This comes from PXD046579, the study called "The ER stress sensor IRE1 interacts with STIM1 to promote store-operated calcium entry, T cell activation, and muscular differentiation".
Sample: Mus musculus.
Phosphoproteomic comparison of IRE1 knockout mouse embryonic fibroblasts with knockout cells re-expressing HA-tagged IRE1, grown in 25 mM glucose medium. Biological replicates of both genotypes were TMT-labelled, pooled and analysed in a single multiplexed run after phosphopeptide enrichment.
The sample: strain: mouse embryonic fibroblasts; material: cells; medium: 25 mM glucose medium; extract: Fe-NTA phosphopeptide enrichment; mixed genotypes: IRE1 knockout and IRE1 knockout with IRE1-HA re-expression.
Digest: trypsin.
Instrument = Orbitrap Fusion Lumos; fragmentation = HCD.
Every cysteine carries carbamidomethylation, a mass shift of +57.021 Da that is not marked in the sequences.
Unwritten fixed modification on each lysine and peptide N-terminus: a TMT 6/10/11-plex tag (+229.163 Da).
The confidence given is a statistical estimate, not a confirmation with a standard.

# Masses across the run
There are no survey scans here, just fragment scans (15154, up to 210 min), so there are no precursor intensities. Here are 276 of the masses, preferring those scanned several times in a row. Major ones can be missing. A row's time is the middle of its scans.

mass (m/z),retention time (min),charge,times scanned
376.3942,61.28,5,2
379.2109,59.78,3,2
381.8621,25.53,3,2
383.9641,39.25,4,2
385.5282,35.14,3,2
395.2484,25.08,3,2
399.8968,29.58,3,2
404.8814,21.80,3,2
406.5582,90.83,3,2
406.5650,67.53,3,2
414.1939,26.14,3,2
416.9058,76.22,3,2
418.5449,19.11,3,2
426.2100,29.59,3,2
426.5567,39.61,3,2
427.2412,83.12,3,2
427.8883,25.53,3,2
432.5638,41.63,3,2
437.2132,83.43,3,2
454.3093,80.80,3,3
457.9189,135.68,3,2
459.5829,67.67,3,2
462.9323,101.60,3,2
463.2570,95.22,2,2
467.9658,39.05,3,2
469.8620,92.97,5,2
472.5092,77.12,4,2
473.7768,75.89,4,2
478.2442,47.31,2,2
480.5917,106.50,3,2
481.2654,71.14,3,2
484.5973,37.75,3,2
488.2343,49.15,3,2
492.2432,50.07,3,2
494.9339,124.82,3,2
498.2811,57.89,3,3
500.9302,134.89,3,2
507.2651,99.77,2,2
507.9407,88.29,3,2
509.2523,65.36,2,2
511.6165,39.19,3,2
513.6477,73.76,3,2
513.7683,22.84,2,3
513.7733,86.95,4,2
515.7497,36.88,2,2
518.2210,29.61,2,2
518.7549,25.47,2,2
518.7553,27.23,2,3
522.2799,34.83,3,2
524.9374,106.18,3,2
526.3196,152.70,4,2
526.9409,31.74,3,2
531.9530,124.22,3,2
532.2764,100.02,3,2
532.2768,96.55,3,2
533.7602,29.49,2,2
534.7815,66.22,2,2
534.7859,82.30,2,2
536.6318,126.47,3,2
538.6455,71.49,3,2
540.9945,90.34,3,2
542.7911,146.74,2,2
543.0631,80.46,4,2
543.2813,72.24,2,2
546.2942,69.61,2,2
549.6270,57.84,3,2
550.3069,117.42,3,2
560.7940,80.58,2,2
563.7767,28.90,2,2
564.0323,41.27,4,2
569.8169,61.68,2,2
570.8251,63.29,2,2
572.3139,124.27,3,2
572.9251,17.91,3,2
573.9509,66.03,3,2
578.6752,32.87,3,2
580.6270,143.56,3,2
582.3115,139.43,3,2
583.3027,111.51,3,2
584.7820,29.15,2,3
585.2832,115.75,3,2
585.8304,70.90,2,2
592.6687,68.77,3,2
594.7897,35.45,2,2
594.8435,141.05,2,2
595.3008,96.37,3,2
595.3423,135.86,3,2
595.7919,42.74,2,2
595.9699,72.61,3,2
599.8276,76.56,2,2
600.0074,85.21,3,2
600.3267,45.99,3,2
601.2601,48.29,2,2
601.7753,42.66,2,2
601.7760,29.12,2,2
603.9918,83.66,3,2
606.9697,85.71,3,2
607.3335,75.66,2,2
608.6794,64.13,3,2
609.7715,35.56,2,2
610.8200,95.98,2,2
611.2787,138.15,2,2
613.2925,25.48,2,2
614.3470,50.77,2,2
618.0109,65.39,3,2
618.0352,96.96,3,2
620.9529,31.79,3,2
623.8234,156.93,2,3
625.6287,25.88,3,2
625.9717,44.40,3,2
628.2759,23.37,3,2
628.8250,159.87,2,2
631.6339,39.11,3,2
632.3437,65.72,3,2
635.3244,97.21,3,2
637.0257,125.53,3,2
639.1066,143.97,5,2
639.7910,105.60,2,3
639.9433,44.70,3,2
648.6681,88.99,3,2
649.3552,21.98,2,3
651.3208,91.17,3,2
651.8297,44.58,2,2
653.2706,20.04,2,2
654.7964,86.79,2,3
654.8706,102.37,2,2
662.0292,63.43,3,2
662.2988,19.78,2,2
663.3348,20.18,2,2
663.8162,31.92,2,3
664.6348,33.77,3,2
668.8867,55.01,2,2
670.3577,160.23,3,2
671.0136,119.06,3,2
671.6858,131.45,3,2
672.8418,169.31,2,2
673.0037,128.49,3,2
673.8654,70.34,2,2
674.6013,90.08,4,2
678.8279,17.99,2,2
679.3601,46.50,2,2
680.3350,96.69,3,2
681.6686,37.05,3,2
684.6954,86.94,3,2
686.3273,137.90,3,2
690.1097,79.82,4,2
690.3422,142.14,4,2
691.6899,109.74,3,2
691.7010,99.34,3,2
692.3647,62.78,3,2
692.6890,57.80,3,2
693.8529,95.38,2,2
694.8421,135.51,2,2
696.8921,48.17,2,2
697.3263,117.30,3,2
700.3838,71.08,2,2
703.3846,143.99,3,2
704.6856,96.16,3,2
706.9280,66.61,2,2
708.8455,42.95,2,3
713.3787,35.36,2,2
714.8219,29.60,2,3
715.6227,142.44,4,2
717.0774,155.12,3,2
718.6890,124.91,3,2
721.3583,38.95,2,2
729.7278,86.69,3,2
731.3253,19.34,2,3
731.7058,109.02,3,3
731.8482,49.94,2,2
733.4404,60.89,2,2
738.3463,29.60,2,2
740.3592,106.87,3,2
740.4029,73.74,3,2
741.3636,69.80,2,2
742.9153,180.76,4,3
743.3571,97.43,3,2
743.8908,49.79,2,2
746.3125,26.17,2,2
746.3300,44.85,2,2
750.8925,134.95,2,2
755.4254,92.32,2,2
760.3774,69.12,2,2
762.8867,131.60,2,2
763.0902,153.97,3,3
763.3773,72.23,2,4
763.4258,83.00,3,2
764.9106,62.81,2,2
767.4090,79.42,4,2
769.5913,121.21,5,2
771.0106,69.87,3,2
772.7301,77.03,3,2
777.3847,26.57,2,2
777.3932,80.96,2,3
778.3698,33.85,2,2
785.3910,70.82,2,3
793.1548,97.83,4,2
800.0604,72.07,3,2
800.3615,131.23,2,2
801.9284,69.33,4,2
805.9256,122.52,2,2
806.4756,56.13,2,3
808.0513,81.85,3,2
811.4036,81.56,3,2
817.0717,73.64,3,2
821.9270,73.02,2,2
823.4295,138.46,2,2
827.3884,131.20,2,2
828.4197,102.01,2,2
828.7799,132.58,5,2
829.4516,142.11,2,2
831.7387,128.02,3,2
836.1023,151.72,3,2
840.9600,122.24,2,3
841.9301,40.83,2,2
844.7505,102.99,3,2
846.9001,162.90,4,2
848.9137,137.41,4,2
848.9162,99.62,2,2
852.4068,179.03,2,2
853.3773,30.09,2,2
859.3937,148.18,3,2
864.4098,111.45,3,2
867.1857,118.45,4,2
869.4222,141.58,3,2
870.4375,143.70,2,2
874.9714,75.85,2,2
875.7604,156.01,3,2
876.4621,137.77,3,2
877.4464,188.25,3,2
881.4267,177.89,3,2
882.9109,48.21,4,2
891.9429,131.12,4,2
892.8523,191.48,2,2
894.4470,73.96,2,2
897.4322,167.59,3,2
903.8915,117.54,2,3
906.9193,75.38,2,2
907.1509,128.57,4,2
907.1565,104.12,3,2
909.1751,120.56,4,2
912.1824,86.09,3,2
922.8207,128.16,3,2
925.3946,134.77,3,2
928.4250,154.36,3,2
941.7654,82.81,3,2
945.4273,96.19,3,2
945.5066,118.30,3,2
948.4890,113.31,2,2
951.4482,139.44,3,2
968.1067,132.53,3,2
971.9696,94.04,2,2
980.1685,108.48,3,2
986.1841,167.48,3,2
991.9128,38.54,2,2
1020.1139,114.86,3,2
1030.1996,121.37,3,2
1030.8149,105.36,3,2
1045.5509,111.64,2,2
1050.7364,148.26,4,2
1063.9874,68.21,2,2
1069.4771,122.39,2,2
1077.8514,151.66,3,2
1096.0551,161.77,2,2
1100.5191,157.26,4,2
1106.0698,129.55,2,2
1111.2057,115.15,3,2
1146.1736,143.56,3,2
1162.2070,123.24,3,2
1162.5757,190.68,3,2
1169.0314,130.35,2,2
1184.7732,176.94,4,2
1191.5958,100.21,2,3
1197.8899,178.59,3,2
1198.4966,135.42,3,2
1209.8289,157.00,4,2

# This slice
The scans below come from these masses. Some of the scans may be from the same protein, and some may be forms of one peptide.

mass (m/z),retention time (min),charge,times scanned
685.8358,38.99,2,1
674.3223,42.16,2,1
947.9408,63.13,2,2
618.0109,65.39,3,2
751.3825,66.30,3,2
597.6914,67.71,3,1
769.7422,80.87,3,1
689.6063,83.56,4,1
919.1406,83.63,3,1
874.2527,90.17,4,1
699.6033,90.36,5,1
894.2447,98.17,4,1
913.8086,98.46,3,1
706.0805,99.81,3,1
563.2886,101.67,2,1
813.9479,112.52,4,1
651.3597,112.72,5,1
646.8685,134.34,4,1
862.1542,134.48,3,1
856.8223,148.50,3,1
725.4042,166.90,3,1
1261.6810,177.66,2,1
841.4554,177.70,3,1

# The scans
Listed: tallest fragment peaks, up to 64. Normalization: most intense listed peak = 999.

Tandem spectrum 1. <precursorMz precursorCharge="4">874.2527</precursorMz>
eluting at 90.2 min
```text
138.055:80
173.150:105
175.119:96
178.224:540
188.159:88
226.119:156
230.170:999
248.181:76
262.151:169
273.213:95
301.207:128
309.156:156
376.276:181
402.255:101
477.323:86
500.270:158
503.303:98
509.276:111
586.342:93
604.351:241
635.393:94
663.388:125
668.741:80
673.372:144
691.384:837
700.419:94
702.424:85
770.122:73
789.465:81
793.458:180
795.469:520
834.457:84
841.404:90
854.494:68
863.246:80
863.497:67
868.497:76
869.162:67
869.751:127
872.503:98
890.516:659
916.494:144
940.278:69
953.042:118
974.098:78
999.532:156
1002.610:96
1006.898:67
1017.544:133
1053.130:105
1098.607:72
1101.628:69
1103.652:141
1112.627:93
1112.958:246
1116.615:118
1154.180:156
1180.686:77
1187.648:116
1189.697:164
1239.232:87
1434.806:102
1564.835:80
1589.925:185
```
Ions assigned: 226.119 = internal PQ; 230.170 = tag ion; 273.213 = a1; 301.207 = b1; 376.276 = y1; 402.255 = b2; 477.323 = y2; 503.303 = b3; 586.342 = b4-H2O; 604.351 = b4; 635.393 = y4; 663.388 = a5; 668.741 = y14^3; 673.372 = b5-H2O; 691.384 = b5; 700.419 = internal PSASK; 702.424 = y15^3; 793.458 = y6; 795.469 = y12^2; 869.751 = parent-H2O^4; 872.503 = y7-H2O; 890.516 = y7; 916.494 = b7; 953.042 = b15^2; 974.098 = y13^2; 999.532 = b8-H2O; 1002.610 = y14^2; 1017.544 = b8; 1053.130 = y15^2; 1098.607 = b9-H2O; 1103.652 = y16^2; 1116.615 = b9; 1154.180 = y17^2; 1180.686 = y18-H2O^2; 1187.648 = b10; 1189.697 = y18^2; 1239.232 = y19^2; 1589.925 = y12
Interpretation: ATTTSPQTVATTTGKPSASKPGTGTTK, very high
Source protein: Zinc finger protein 280C (Znf280c, Q6P3Y5)

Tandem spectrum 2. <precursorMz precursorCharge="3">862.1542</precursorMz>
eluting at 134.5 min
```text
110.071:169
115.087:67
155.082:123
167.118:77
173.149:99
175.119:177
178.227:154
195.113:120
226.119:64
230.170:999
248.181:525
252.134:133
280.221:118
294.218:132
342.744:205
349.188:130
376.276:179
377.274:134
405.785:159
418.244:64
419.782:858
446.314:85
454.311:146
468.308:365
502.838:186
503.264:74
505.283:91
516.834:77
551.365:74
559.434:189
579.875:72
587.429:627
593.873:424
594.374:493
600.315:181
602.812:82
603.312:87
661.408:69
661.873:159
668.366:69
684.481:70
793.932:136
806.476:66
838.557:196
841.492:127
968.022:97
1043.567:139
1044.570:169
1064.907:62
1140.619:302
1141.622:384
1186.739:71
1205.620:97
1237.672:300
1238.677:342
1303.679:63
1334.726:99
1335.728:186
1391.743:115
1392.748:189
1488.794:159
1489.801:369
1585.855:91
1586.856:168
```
Ions assigned: 175.119 = y1; 230.170 = tag ion; 252.134 = internal PPG; 294.218 = b1^2; 342.744 = b2^2; 349.188 = internal PPGP; 419.782 = b4^2; 468.308 = b5^2; 503.264 = internal PGPPPG; 516.834 = b6^2; 559.434 = a1; 587.429 = b1; 593.873 = b8^2; 594.374 = b8^2 13C; 602.812 = y10^2; 603.312 = y10^2 13C; 684.481 = b2; 838.557 = b4; 1043.567 = y9-CH4SO; 1044.570 = y9-CH4SO 13C; 1140.619 = y10-CH4SO; 1141.622 = y10-CH4SO 13C; 1186.739 = b8; 1237.672 = y11-CH4SO; 1238.677 = y11-CH4SO 13C; 1334.726 = y12-CH4SO; 1391.743 = y13-CH4SO; 1392.748 = y13-CH4SO 13C; 1488.794 = y14-CH4SO; 1585.855 = y15-CH4SO; 1586.856 = y15-CH4SO 13C
Interpretation: KPPGPPPGPPPPQVLQM[+15.9949]YGR, high
Source protein: WW domain-binding protein 11 (Wbp11, Q923D5)

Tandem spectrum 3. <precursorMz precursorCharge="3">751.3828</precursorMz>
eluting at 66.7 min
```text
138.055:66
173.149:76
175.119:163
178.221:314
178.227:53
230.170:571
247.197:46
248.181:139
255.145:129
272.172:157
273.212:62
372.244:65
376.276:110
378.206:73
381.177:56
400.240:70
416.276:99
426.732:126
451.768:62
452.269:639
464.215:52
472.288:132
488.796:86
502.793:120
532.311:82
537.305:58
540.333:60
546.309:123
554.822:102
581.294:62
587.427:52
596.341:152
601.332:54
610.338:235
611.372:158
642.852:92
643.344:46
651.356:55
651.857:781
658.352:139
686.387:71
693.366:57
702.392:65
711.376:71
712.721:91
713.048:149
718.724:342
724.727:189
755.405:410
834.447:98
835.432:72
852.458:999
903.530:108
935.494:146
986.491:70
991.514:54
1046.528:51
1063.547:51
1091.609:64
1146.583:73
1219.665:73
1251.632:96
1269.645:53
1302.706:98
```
Ions assigned: 175.119 = y1; 230.170 = tag ion; 255.145 = y2-NH3; 272.172 = y2; 378.206 = y7^2; 381.177 = internal PPGE; 426.732 = y8^2; 452.269 = b4^2; 472.288 = y4; 502.793 = b5^2; 537.305 = b6-H2O^2; 546.309 = b6^2; 581.294 = internal PPGETV; 587.427 = b1; 601.332 = y5; 610.338 = b7^2; 651.857 = b8-H3PO4^2; 658.352 = y6; 718.724 = parent-H3PO4^3; 755.405 = y7; 834.447 = y8-H2O; 835.432 = y8-NH3; 852.458 = y8; 903.530 = b4; 935.494 = y9-H3PO4; 1063.547 = y10-H3PO4; 1091.609 = b6; 1219.665 = b7; 1251.632 = y12-H3PO4; 1302.706 = b8-H3PO4
Interpretation: KSNDTSQT[+79.9663]PPGETVPR, very high
Source protein: Calpastatin (Cast, P51125)

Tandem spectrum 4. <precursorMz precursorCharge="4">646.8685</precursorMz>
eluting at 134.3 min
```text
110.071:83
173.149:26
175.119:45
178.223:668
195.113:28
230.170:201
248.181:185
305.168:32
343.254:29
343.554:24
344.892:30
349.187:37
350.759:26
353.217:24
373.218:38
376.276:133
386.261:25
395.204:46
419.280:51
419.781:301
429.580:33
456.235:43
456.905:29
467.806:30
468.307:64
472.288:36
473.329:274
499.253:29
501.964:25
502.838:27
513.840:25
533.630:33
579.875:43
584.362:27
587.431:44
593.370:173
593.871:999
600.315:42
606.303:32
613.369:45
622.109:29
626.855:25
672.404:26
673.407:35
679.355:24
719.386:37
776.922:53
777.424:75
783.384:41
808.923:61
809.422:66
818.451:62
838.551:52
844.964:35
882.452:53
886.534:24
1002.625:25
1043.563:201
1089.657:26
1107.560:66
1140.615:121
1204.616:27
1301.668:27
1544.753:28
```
Same neutral mass as scan 2, at another charge and at about the same time. The peaks in common include scan 2's b1, b4, b4^2, b5^2, b8^2 and y1.
Ions assigned: 175.119 = y1; 230.170 = tag ion; 349.187 = internal PPGP; 395.204 = y3; 419.781 = b4^2; 468.307 = b5^2; 587.431 = b1; 593.871 = b8^2; 606.303 = y5-CH4SO; 719.386 = y6-CH4SO; 783.384 = y6; 818.451 = y7-CH4SO; 838.551 = b4; 882.452 = y7; 1043.563 = y9-CH4SO; 1107.560 = y9; 1140.615 = y10-CH4SO; 1204.616 = y10; 1301.668 = y11
Interpretation: KPPGPPPGPPPPQVLQM[+15.9949]YGR, very high
Source protein: WW domain-binding protein 11 (Wbp11, Q923D5)

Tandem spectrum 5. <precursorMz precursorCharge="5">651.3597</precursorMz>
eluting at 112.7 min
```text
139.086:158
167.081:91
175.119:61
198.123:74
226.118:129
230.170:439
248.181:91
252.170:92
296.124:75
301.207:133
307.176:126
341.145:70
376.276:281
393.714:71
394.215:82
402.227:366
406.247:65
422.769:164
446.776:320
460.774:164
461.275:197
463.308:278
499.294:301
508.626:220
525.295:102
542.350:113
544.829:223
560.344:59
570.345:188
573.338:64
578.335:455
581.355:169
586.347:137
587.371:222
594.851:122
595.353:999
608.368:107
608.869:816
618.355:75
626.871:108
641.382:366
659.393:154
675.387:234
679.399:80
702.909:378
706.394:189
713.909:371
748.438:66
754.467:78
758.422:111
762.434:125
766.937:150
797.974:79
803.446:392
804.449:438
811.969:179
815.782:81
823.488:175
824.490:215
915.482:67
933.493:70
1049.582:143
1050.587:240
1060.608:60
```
Ions assigned: 230.170 = tag ion; 376.276 = y1; 406.247 = y7^3; 422.769 = b3^2; 542.350 = internal PSK; 544.829 = b5^2; 560.344 = y6^2; 578.335 = y3; 586.347 = b6-H2O^2; 595.353 = b6^2; 608.869 = y7^2; 659.393 = y8^2; 675.387 = y4; 679.399 = b8^2; 702.909 = y9^2; 713.909 = b9-H3PO4^2; 758.422 = y10-NH3^2; 762.434 = b10-H3PO4^2; 766.937 = y10^2; 811.969 = b11-H3PO4^2
Interpretation: EQKPFTPAS[+79.9663]PVQSTPSKPSDK, high / EQKPFT[+79.9663]PASPVQSTPSKPSDK, very low
Source protein: Calpastatin (Cast, P51125)

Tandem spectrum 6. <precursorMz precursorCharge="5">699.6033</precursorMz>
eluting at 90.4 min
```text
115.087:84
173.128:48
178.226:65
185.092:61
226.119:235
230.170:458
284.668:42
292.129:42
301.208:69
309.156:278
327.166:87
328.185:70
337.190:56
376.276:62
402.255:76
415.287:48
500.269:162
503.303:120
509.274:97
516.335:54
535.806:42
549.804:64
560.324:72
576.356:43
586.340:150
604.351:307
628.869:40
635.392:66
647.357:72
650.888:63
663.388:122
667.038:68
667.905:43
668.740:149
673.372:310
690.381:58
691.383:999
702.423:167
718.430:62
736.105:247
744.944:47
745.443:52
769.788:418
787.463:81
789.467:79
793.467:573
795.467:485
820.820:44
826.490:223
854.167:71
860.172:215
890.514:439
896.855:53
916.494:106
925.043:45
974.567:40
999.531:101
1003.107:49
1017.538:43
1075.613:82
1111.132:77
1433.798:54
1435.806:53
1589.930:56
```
The same neutral mass as scan 1, in a different charge state and at about the same time. Shared peaks include that scan's y1, y4, y6, y7, y12, y12^2, y14^3 and y15^3.
Ions assigned: 185.092 = internal SP; 226.119 = internal PQ; 230.170 = tag ion; 301.208 = b1; 309.156 = internal PQT-H2O; 327.166 = internal PQT; 376.276 = y1; 402.255 = b2; 415.287 = internal GK; 503.303 = b3; 516.335 = internal TGK; 576.356 = a4; 586.340 = b4-H2O; 604.351 = b4; 635.392 = y4; 663.388 = a5; 667.905 = y9^2; 668.740 = y14^3; 673.372 = b5-H2O; 691.383 = b5; 702.423 = y15^3; 718.430 = y5-H2O; 736.105 = y16^3; 769.788 = y17^3; 793.467 = y6; 795.467 = y12^2; 826.490 = y19^3; 860.172 = y20^3; 890.514 = y7; 916.494 = b7; 999.531 = b8-H2O; 1017.538 = b8; 1589.930 = y12
Interpretation: ATTTSPQTVATTTGKPSASKPGTGTTK, very high
Source protein: Zinc finger protein 280C (Znf280c, Q6P3Y5)

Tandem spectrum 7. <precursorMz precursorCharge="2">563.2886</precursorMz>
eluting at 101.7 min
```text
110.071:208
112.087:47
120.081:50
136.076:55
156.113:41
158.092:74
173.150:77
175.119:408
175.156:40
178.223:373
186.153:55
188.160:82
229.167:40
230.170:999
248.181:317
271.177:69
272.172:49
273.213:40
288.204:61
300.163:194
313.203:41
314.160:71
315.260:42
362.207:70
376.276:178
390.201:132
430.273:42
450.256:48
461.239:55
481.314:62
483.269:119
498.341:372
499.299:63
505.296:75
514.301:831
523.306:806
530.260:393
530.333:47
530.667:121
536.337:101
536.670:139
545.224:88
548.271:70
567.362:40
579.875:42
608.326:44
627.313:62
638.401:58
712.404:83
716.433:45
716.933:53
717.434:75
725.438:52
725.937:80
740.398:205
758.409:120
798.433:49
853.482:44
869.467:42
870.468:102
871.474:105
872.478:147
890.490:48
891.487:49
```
Ions assigned: 112.087 = R-NH3 immonium; 158.092 = y1-NH3; 175.119 = y1; 230.170 = tag ion; 271.177 = y2-NH3; 288.204 = y2; 362.207 = a1; 390.201 = b1; 461.239 = b2; 481.314 = y4-NH3; 498.341 = y4; 514.301 = parent-H3PO4^2; 530.260 = b3-H3PO4; 567.362 = y5-H3PO4; 627.313 = b4-H3PO4; 638.401 = y6-H3PO4; 740.398 = b5-H3PO4; 853.482 = b6-H3PO4
Interpretation: CAS[+79.9663]PLLR, very high
Source protein: Integrator complex subunit 6 (Ints6, Q6PCM2)

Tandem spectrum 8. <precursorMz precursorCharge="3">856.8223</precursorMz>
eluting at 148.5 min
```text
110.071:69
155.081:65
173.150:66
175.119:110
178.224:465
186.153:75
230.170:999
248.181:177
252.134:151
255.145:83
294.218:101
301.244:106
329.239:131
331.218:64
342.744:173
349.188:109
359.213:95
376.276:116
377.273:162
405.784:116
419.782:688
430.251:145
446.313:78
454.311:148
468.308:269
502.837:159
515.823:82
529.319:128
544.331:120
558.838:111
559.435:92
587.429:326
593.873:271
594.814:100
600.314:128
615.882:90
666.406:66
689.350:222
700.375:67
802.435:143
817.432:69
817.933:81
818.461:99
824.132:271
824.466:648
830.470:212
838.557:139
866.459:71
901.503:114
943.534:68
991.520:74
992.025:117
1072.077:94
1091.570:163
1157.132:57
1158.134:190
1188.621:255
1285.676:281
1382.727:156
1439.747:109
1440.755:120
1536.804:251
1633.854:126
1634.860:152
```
Compared with scan 2, this peptide measures about 16.00 Da lighter. Recurring here: scan 2's b1, b1^2, b2^2, b4, b4^2, b5^2, b8^2 and y1. Moved by the same mass, divided by the ion's charge: that scan's y10^2 to 594.814.
Ions assigned: 175.119 = y1; 230.170 = tag ion; 252.134 = internal PPG; 294.218 = b1^2; 342.744 = b2^2; 349.188 = internal PPGP; 419.782 = b4^2; 468.308 = b5^2; 559.435 = a1; 587.429 = b1; 593.873 = b8^2; 594.814 = y10^2; 817.432 = y15^2; 817.933 = y15^2 13C; 838.557 = b4; 866.459 = y7; 991.520 = y19^2; 992.025 = y19^2 13C; 1091.570 = y9; 1188.621 = y10; 1285.676 = y11; 1382.727 = y12; 1439.747 = y13; 1440.755 = y13 13C; 1536.804 = y14; 1633.854 = y15; 1634.860 = y15 13C
Interpretation: KPPGPPPGPPPPQVLQMYGR, very high
Source protein: WW domain-binding protein 11 (Wbp11, Q923D5)

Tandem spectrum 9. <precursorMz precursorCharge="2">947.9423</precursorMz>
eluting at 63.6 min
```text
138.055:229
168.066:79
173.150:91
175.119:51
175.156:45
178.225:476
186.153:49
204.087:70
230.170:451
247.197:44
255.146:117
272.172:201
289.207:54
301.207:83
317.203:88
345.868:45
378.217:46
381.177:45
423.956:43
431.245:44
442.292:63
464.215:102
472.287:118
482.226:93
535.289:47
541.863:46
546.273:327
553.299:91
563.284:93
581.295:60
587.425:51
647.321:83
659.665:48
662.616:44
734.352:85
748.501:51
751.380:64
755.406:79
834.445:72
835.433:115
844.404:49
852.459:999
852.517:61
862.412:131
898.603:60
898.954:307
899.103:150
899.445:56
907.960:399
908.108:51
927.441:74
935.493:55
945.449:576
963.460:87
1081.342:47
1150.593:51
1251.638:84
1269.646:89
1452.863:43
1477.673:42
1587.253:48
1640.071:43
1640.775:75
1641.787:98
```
Relative to scan 3, the neutral mass is about 357.26 Da lighter. Recurring here: scan 3's y1, y2, y4, y7 and y8. Shifted by that mass: that scan's b4 to 546.273 (b3 here), b6 to 734.352 (b5 here), b7 to 862.412 (b6 here).
Ions assigned: 175.119 = y1; 230.170 = tag ion; 255.146 = y2-NH3; 272.172 = y2; 289.207 = a1; 317.203 = b1; 381.177 = internal PPGE; 431.245 = b2; 472.287 = y4; 482.226 = internal PPGET; 546.273 = b3; 581.295 = internal PPGETV; 647.321 = b4; 734.352 = b5; 755.406 = y7; 834.445 = y8-H2O; 835.433 = y8-NH3; 844.404 = b6-H2O; 852.459 = y8; 862.412 = b6; 898.954 = parent-H3PO4^2; 935.493 = y9-H3PO4; 945.449 = b7-H3PO4; 1150.593 = y11-H3PO4; 1251.638 = y12-H3PO4
Interpretation: SNDTSQT[+79.9663]PPGETVPR, very high
Source protein: Calpastatin (Cast, P51125)

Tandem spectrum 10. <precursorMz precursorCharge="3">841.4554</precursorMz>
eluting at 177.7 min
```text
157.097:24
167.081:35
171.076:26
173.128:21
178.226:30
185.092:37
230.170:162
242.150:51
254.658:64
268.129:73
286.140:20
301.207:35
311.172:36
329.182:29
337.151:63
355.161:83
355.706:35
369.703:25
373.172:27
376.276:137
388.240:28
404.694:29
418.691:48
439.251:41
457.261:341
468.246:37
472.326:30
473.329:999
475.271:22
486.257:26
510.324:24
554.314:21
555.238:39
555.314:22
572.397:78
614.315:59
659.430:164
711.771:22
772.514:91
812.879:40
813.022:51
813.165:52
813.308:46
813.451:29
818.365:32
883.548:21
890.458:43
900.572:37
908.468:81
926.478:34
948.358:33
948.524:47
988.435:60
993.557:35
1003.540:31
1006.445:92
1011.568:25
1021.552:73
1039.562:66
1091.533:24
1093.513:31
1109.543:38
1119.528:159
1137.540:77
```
Ions assigned: 157.097 = internal PS-CO; 167.081 = internal PS-H2O; 185.092 = internal PS; 230.170 = tag ion; 242.150 = internal LQ; 268.129 = internal PST-H2O; 286.140 = internal PST; 301.207 = b1; 311.172 = internal SLQ-H2O; 329.182 = internal SLQ; 373.172 = internal PSST; 376.276 = y1; 388.240 = b2; 457.261 = b3-H3PO4; 473.329 = y2; 486.257 = internal PSSTI; 554.314 = b4-H3PO4; 555.238 = b3; 572.397 = y3; 614.315 = internal PSTSLQ; 659.430 = y4; 772.514 = y5; 818.365 = b6-H2O; 883.548 = y6-NH3; 900.572 = y6; 926.478 = b8-H3PO4; 1006.445 = b8-H2O; 1039.562 = b9-H3PO4; 1109.543 = a9; 1119.528 = b9-H2O; 1137.540 = b9
Interpretation: ASS[+79.9663]PPSSTIPSTSLQLSVPK, high
Source protein: Zinc finger protein 280C (Znf280c, Q6P3Y5)

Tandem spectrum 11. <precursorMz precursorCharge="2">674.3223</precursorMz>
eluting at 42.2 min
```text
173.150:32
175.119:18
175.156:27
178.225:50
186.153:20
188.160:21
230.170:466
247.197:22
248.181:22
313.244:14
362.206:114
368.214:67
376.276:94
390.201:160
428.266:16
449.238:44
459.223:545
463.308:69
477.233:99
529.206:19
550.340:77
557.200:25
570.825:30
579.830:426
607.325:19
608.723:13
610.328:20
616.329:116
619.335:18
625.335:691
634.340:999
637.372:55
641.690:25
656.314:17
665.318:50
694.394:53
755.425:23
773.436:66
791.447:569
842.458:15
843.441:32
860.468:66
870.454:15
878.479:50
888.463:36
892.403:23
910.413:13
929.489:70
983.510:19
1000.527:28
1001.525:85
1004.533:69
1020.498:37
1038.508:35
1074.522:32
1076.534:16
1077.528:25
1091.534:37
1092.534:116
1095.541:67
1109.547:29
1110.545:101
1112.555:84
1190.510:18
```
Ions assigned: 230.170 = tag ion; 362.206 = a1; 376.276 = y1; 390.201 = b1; 459.223 = b2-H3PO4; 463.308 = y2; 529.206 = a2; 550.340 = y3; 557.200 = b2; 625.335 = parent-H3PO4^2; 637.372 = y4; 665.318 = parent-H2O^2; 694.394 = y5; 773.436 = y6-H2O; 791.447 = y6; 860.468 = y7-H3PO4
Interpretation: CS[+79.9663]PGSSSK, very high
Source protein: Zinc finger protein 280C (Znf280c, Q6P3Y5)

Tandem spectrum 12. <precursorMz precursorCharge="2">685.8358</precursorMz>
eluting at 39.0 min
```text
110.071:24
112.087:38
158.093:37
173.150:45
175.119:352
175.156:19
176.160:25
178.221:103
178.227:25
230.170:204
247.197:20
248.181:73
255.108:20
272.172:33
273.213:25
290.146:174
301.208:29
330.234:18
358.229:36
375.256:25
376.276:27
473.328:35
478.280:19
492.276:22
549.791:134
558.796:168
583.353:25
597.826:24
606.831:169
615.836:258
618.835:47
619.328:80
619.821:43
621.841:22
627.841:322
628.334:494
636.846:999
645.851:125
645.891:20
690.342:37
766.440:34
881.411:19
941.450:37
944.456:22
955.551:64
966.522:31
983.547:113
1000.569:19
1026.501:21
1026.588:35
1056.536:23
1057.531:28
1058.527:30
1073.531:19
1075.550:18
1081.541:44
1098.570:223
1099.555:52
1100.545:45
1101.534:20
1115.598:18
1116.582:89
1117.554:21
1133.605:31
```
Ions assigned: 112.087 = R-NH3 immonium; 158.093 = y1-NH3; 175.119 = y1; 230.170 = tag ion; 273.213 = a1; 290.146 = y2; 301.208 = b1; 330.234 = a2; 358.229 = b2; 492.276 = b8-H3PO4^2; 549.791 = b9-H3PO4^2; 583.353 = b4-H3PO4; 636.846 = parent-H3PO4^2; 690.342 = y6; 983.547 = b8-H3PO4; 1098.570 = b9-H3PO4
Interpretation: AGS[+79.9663]RLSAEDR, very high
Source protein: Syntaxin-12 (Stx12, Q9ER00)

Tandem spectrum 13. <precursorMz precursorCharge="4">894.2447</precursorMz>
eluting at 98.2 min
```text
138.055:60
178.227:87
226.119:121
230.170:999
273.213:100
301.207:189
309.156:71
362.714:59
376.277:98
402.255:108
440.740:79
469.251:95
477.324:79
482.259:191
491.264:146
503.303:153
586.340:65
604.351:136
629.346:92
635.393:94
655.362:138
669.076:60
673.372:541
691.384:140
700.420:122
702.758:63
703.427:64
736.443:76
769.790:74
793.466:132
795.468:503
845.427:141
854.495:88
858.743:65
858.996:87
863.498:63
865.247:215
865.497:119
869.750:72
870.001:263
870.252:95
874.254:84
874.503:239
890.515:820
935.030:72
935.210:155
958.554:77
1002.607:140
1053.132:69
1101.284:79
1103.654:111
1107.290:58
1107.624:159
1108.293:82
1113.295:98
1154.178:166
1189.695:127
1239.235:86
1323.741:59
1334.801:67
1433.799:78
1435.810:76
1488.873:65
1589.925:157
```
Relative to scan 1, this peptide measures about 79.97 Da heavier. Recurring here: scan 1's y12, y12^2, y14^2, y15^2, y16^2, y17^2, y18^2 and y19^2.
Ions assigned: 226.119 = internal PQ; 230.170 = tag ion; 273.213 = a1; 301.207 = b1; 376.277 = y1; 402.255 = b2; 477.324 = y2; 503.303 = b3; 586.340 = b4-H2O; 604.351 = b4; 635.393 = y4; 673.372 = b5-H2O; 691.384 = b5; 700.420 = internal PSASK; 703.427 = y10^2; 736.443 = y5; 769.790 = y17^3; 793.466 = y6; 795.468 = y12^2; 869.750 = parent-H3PO4^4; 870.001 = parent-H3PO4^4 13C; 870.252 = parent-H3PO4^4 13C2; 890.515 = y7; 1002.607 = y14^2; 1053.132 = y15^2; 1103.654 = y16^2; 1154.178 = y17^2; 1189.695 = y18^2; 1239.235 = y19^2; 1334.801 = y9; 1589.925 = y12
Interpretation: ATTTSPQT[+79.9663]VATTTGKPSASKPGTGTTK, moderate / ATTTS[+79.9663]PQTVATTTGKPSASKPGTGTTK, very low
Source protein: Zinc finger protein 280C (Znf280c, Q6P3Y5)

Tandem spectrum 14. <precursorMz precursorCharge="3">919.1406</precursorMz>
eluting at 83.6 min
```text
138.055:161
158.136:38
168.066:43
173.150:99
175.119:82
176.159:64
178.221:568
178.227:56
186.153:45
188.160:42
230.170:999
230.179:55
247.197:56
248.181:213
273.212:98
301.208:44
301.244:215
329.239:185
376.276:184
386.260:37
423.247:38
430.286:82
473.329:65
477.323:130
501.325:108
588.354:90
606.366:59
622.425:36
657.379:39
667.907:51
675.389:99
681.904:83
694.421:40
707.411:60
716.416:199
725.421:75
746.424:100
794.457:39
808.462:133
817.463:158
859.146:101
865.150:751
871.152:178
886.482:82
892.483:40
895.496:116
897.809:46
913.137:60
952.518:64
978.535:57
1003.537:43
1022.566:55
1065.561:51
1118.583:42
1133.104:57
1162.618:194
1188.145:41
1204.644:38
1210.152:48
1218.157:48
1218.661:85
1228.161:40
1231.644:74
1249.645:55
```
Ions assigned: 230.170 = tag ion; 301.244 = a1; 329.239 = b1; 376.276 = y1; 430.286 = b2; 473.329 = a3; 477.323 = y2; 501.325 = b3; 588.354 = b4; 606.366 = y3; 657.379 = b5-H2O; 675.389 = b5; 681.904 = b10^2; 707.411 = y4; 716.416 = b11-H3PO4^2; 746.424 = b6; 808.462 = y5; 817.463 = b7; 886.482 = parent-H3PO4^3; 895.496 = y6; 897.809 = parent-CH4SO^3; 913.137 = parent-H2O^3; 978.535 = y7-CH4SO; 1065.561 = y8-CH4SO; 1162.618 = y9-CH4SO
Interpretation: VTASSAATSKS[+79.9663]PSM[+15.9949]STTETK, moderate / VTASSAATSKSPS[+79.9663]M[+15.9949]STTETK, very low
Source protein: Calpastatin (Cast, P51125)

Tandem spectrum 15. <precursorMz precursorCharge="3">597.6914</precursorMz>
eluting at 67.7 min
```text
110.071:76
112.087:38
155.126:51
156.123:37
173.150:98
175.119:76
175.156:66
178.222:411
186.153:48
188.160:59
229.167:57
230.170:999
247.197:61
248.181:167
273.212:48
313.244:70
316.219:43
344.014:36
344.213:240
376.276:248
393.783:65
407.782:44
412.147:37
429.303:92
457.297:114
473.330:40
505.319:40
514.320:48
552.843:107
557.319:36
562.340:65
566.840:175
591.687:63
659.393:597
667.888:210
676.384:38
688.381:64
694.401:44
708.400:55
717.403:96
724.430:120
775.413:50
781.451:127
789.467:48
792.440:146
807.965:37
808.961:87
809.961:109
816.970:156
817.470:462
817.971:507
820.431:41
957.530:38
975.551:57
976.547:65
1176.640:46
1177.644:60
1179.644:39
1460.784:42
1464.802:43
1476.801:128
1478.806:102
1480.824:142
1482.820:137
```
Ions assigned: 230.170 = tag ion; 316.219 = a1; 344.213 = b1; 376.276 = y1; 429.303 = a2; 457.297 = b2; 505.319 = y2; 514.320 = b3; 562.340 = y3; 566.840 = b7^2; 591.687 = parent-H2O^3; 659.393 = y4; 667.888 = y9^2; 688.381 = b5; 708.400 = b10^2; 724.430 = y10^2; 775.413 = b6
Interpretation: NIGSSSKPGEK, very high
Source protein: Calpastatin (Cast, P51125)

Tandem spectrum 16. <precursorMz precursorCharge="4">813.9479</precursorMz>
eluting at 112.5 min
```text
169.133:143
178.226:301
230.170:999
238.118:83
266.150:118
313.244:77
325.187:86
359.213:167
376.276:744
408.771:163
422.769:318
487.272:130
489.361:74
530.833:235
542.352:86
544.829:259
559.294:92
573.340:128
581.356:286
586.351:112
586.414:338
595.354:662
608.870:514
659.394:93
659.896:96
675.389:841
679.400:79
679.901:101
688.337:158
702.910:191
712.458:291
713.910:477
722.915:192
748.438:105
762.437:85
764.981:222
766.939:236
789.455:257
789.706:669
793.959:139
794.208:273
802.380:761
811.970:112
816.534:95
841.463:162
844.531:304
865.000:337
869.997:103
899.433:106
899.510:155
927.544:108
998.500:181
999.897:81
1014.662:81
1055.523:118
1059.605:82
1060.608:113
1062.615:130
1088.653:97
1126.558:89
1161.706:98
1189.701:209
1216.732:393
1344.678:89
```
The same neutral mass as scan 5, in a different charge state and at about the same time. The peaks in common include that scan's b6^2, b8^2, y1, y4, y7^2, y8^2, y9^2 and y10^2.
Ions assigned: 230.170 = tag ion; 325.187 = internal PVQ; 359.213 = b1; 376.276 = y1; 422.769 = b3^2; 487.272 = b2; 542.352 = internal PSK; 544.829 = b5^2; 586.351 = b6-H2O^2; 595.354 = b6^2; 608.870 = y7^2; 659.394 = y8^2; 659.896 = y8^2 13C; 675.389 = y4; 679.400 = b8^2; 679.901 = b8^2 13C; 702.910 = y9^2; 713.910 = b9-H3PO4^2; 762.437 = b10-H3PO4^2; 766.939 = y10^2; 789.455 = parent-H3PO4^4; 789.706 = parent-H3PO4^4 13C; 811.970 = b11-H3PO4^2; 816.534 = a3; 841.463 = internal PSKPSD; 844.531 = b3; 865.000 = y12^2; 899.510 = y13-H3PO4^2; 1088.653 = b5; 1161.706 = a6; 1189.701 = b6; 1216.732 = y7
Interpretation: EQKPFTPAS[+79.9663]PVQSTPSKPSDK, very high
Source protein: Calpastatin (Cast, P51125)

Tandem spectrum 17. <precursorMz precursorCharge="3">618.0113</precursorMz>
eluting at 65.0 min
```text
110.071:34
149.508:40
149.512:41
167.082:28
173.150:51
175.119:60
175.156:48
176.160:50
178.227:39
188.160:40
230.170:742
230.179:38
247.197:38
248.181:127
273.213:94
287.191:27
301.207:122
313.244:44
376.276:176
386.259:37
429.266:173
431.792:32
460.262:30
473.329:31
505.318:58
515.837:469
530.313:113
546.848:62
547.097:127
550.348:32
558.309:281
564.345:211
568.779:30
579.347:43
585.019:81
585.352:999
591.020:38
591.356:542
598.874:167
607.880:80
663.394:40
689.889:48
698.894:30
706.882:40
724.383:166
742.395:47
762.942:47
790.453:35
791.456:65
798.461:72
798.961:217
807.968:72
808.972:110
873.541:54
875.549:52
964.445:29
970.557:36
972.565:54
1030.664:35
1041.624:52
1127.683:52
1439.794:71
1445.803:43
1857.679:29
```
Ions assigned: 230.170 = tag ion; 273.213 = a1; 301.207 = b1; 376.276 = y1; 429.266 = b2; 431.792 = y3^2; 505.318 = y2; 515.837 = y5^2; 530.313 = a3; 550.348 = y6-H3PO4^2; 558.309 = b3; 585.352 = parent-H3PO4^3; 598.874 = y7-H3PO4^2; 663.394 = y8-H3PO4^2; 689.889 = b9-H3PO4^2; 724.383 = b5-H3PO4; 1030.664 = y5
Interpretation: AQEPS[+79.9663]PAKEK, very high
Source protein: Ubiquitin carboxyl-terminal hydrolase 42 (Usp42, B2RQC2)

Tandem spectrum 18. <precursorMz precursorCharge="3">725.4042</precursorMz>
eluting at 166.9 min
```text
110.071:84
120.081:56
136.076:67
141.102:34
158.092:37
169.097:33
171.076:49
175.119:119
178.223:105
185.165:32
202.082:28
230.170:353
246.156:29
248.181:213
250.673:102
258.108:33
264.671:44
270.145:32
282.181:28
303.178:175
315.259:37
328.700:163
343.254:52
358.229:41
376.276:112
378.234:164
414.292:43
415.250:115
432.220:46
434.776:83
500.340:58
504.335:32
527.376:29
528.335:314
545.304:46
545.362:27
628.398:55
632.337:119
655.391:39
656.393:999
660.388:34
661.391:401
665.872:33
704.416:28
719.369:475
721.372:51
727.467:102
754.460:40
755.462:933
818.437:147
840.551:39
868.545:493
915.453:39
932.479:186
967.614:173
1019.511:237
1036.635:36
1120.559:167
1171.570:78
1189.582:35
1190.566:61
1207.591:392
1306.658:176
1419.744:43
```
Ions assigned: 158.092 = y1-NH3; 175.119 = y1; 202.082 = internal SN; 230.170 = tag ion; 246.156 = y2; 258.108 = internal EGA; 303.178 = y3; 358.229 = b1; 415.250 = b2; 432.220 = y4; 500.340 = a3; 528.335 = b3; 545.304 = y5; 628.398 = a4; 632.337 = y6; 656.393 = b4; 719.369 = y7; 727.467 = a5; 755.462 = b5; 818.437 = y8; 840.551 = a6; 868.545 = b6; 915.453 = y9-NH3; 932.479 = y9; 967.614 = b7; 1019.511 = y10; 1036.635 = b8-H2O; 1120.559 = y11; 1189.582 = y12-H2O; 1190.566 = y12-NH3; 1207.591 = y12; 1306.658 = y13; 1419.744 = y14
Interpretation: QGIQVLVSTSNVSSLEGAR, very high
Source protein: Fatty acid synthase (Fasn, P19096)

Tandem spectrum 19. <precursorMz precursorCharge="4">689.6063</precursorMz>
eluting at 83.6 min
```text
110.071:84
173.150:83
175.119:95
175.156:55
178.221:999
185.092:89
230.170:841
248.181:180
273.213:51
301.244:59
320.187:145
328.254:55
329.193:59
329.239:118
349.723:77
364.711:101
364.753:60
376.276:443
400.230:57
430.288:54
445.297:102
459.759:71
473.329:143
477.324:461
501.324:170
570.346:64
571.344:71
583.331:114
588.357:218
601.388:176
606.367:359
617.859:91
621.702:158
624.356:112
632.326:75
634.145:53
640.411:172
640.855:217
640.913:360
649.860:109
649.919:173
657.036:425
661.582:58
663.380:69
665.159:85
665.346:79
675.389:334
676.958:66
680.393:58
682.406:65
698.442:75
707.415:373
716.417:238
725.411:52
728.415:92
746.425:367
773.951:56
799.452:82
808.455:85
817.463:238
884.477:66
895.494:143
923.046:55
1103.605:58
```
Ions assigned: 230.170 = tag ion; 301.244 = a1; 329.239 = b1; 376.276 = y1; 430.288 = b2; 473.329 = a3; 477.324 = y2; 501.324 = b3; 570.346 = b4-H2O; 588.357 = b4; 606.367 = y3; 675.389 = b5; 707.415 = y4; 716.417 = b11-H3PO4^2; 728.415 = b6-H2O; 746.425 = b6; 799.452 = b7-H2O; 808.455 = y5; 817.463 = b7; 895.494 = y6
Interpretation: VTASSAATSKS[+79.9663]PSM[+15.9949]STTETK, moderate / VTASSAATS[+79.9663]KSPSM[+15.9949]STTETK, very low / VTASSAATSKSPS[+79.9663]M[+15.9949]STTETK, very low
Source protein: Calpastatin (Cast, P51125)

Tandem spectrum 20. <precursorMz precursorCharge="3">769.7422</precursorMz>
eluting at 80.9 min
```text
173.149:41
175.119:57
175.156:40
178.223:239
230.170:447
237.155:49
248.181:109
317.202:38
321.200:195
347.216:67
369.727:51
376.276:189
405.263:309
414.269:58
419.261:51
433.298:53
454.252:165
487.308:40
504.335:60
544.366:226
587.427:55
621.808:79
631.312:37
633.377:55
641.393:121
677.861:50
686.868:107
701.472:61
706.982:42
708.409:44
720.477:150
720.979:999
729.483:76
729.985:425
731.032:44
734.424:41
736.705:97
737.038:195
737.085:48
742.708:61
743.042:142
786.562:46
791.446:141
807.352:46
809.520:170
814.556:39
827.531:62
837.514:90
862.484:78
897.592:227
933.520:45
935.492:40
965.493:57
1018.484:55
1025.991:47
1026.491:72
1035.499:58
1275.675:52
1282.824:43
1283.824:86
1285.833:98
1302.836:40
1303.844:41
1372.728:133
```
Ions assigned: 230.170 = tag ion; 237.155 = b2^2; 317.202 = b1; 321.200 = b4-H3PO4^2; 369.727 = b5-H3PO4^2; 376.276 = y1; 419.261 = b6-H3PO4^2; 487.308 = y2-NH3; 504.335 = y2; 633.377 = y3; 641.393 = b4-H3PO4; 677.861 = y12-H2O^2; 686.868 = y12^2; 734.424 = y4; 737.085 = parent-H3PO4^3; 791.446 = y5; 837.514 = b6-H3PO4; 862.484 = y6; 933.520 = y7; 935.492 = b6; 1275.675 = y11; 1372.728 = y12
Interpretation: SRVS[+79.9663]PVPPSGTAAGTEQK, very high
Source protein: Zinc finger protein 462 (Znf462, B1AWL2)

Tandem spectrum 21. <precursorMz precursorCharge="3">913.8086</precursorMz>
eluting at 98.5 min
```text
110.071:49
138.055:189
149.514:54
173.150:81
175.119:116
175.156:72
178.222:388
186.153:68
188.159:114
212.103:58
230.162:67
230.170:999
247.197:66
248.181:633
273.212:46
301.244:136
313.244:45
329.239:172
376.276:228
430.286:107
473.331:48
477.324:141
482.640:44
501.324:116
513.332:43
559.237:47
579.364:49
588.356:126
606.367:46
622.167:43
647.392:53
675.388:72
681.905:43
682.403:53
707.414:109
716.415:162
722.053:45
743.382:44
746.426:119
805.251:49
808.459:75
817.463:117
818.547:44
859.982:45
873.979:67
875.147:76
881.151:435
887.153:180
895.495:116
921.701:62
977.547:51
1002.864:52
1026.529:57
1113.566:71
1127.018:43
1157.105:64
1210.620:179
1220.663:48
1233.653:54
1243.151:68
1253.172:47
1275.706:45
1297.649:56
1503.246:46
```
Ions assigned: 230.162 = y2-H2O^2; 230.170 = tag ion; 301.244 = a1; 329.239 = b1; 376.276 = y1; 430.286 = b2; 473.331 = a3; 477.324 = y2; 501.324 = b3; 588.356 = b4; 606.367 = y3; 647.392 = a5; 675.388 = b5; 681.905 = b10^2; 682.403 = b10^2 13C; 707.414 = y4; 716.415 = b11-H3PO4^2; 746.426 = b6; 808.459 = y5; 817.463 = b7; 873.979 = b14-H3PO4^2; 881.151 = parent-H3PO4^3; 895.495 = y6; 1026.529 = y7; 1113.566 = y8; 1157.105 = y19-H3PO4^2; 1210.620 = y9
Interpretation: VTASSAATSKS[+79.9663]PSMSTTETK, low / VTASSAATS[+79.9663]KSPSMSTTETK, very low / VTASSAAT[+79.9663]SKSPSMSTTETK, very low
Source protein: Calpastatin (Cast, P51125)

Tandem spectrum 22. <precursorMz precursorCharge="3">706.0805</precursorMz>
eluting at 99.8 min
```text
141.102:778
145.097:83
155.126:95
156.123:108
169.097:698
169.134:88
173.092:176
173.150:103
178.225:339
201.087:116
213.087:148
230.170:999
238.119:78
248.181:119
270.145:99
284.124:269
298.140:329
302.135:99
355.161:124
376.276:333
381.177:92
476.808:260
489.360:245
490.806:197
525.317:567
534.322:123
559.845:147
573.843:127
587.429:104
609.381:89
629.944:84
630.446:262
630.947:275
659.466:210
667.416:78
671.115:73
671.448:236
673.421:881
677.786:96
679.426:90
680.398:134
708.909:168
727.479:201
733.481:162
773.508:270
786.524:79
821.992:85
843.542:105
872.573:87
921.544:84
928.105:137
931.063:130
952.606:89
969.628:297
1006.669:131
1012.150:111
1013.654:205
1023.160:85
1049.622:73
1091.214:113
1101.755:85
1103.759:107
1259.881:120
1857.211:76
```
Ions assigned: 230.170 = tag ion; 376.276 = y1; 476.808 = y7-NH3^2; 489.360 = y2; 490.806 = b5^2; 525.317 = b6-H3PO4^2; 573.843 = b7-H3PO4^2; 587.429 = b1; 659.466 = y4; 673.421 = parent-H3PO4^3; 680.398 = b9-H3PO4^2; 708.909 = b10-H3PO4^2; 773.508 = y5; 786.524 = b3; 821.992 = b12-H3PO4^2; 843.542 = b4; 872.573 = y6; 952.606 = y7-NH3; 969.628 = y7; 1049.622 = b6-H3PO4
Interpretation: KAQGHS[+79.9663]PVNGLLK, very high
Source protein: Cyclin-L2 (Ccnl2, Q9JJA7)

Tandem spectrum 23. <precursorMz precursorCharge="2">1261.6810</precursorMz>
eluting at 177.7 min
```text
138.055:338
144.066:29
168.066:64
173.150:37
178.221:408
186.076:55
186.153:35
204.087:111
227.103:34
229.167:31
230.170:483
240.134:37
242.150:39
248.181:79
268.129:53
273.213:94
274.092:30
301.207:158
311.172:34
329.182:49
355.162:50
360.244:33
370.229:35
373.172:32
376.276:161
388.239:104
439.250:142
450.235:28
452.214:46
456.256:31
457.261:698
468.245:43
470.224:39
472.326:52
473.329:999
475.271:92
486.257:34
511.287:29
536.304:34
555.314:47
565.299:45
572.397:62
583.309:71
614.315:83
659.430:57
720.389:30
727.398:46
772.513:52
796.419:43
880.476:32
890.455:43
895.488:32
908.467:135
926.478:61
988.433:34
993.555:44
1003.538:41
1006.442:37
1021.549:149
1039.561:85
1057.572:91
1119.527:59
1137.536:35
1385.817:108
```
Ions assigned: 230.170 = tag ion; 242.150 = internal LQ; 273.213 = a1; 301.207 = b1; 311.172 = internal SLQ-H2O; 329.182 = internal SLQ; 360.244 = a2; 370.229 = b2-H2O; 373.172 = internal PSTS; 376.276 = y1; 388.239 = b2; 457.261 = b3-H2O; 473.329 = y2; 475.271 = b3; 486.257 = internal PSTSL; 572.397 = y3; 614.315 = internal PSTSLQ; 659.430 = y4; 772.513 = y5; 926.478 = b8-H3PO4; 1006.442 = b8-H2O; 1039.561 = b9-H3PO4; 1119.527 = b9-H2O; 1137.536 = b9; 1385.817 = y11
Interpretation: ASSPPSS[+79.9663]TIPSTSLQLSVPK, low / ASSPPS[+79.9663]STIPSTSLQLSVPK, low / ASS[+79.9663]PPSSTIPSTSLQLSVPK, very low
Source protein: Zinc finger protein 280C (Znf280c, Q6P3Y5)

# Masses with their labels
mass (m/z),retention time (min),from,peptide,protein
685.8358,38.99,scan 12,AGS[+79.9663]RLSAEDR,Stx12
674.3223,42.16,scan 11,CS[+79.9663]PGSSSK,Znf280c
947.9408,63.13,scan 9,SNDTSQT[+79.9663]PPGETVPR,Cast
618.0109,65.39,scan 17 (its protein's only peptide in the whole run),AQEPS[+79.9663]PAKEK,Usp42 (rests on one peptide)
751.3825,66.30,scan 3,KSNDTSQT[+79.9663]PPGETVPR,Cast
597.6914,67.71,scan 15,NIGSSSKPGEK,Cast
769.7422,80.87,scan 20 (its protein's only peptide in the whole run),SRVS[+79.9663]PVPPSGTAAGTEQK,Znf462 (rests on one peptide)
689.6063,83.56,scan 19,VTASSAATSKS[+79.9663]PSM[+15.9949]STTETK (site uncertain),Cast
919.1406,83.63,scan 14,VTASSAATSKS[+79.9663]PSM[+15.9949]STTETK (site uncertain),Cast
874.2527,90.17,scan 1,ATTTSPQTVATTTGKPSASKPGTGTTK,Znf280c
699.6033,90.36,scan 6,ATTTSPQTVATTTGKPSASKPGTGTTK,Znf280c
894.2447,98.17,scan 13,ATTTSPQT[+79.9663]VATTTGKPSASKPGTGTTK (site uncertain),Znf280c
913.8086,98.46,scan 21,VTASSAATSKS[+79.9663]PSMSTTETK (site uncertain),Cast
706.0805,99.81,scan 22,KAQGHS[+79.9663]PVNGLLK,Ccnl2
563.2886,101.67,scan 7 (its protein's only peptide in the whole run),CAS[+79.9663]PLLR,Ints6 (rests on one peptide)
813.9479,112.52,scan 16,EQKPFTPAS[+79.9663]PVQSTPSKPSDK,Cast
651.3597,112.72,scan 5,EQKPFTPAS[+79.9663]PVQSTPSKPSDK (site uncertain),Cast
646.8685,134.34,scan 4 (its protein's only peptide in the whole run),KPPGPPPGPPPPQVLQM[+15.9949]YGR,Wbp11 (rests on one peptide)
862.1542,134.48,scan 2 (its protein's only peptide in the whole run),KPPGPPPGPPPPQVLQM[+15.9949]YGR,Wbp11 (rests on one peptide)
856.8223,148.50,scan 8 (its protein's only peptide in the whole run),KPPGPPPGPPPPQVLQMYGR,Wbp11 (rests on one peptide)
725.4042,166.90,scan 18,QGIQVLVSTSNVSSLEGAR,Fasn
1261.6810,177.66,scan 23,ASSPPSS[+79.9663]TIPSTSLQLSVPK (site uncertain),Znf280c
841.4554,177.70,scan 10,ASS[+79.9663]PPSSTIPSTSLQLSVPK,Znf280c

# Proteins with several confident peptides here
- Scans 1, 6, 10, 11, 13 and 23: 3 peptides of Zinc finger protein 280C (Znf280c, Q6P3Y5). These scans cover residues 75-82, 530-549 and 566-592 of its 742 residues.
- Scans 3, 5, 9, 14, 15, 16, 19 and 21: 5 peptides of Calpastatin (Cast, P51125). These scans cover residues 31-41, 71-90, 211-231 and 472-487 of its 788 residues.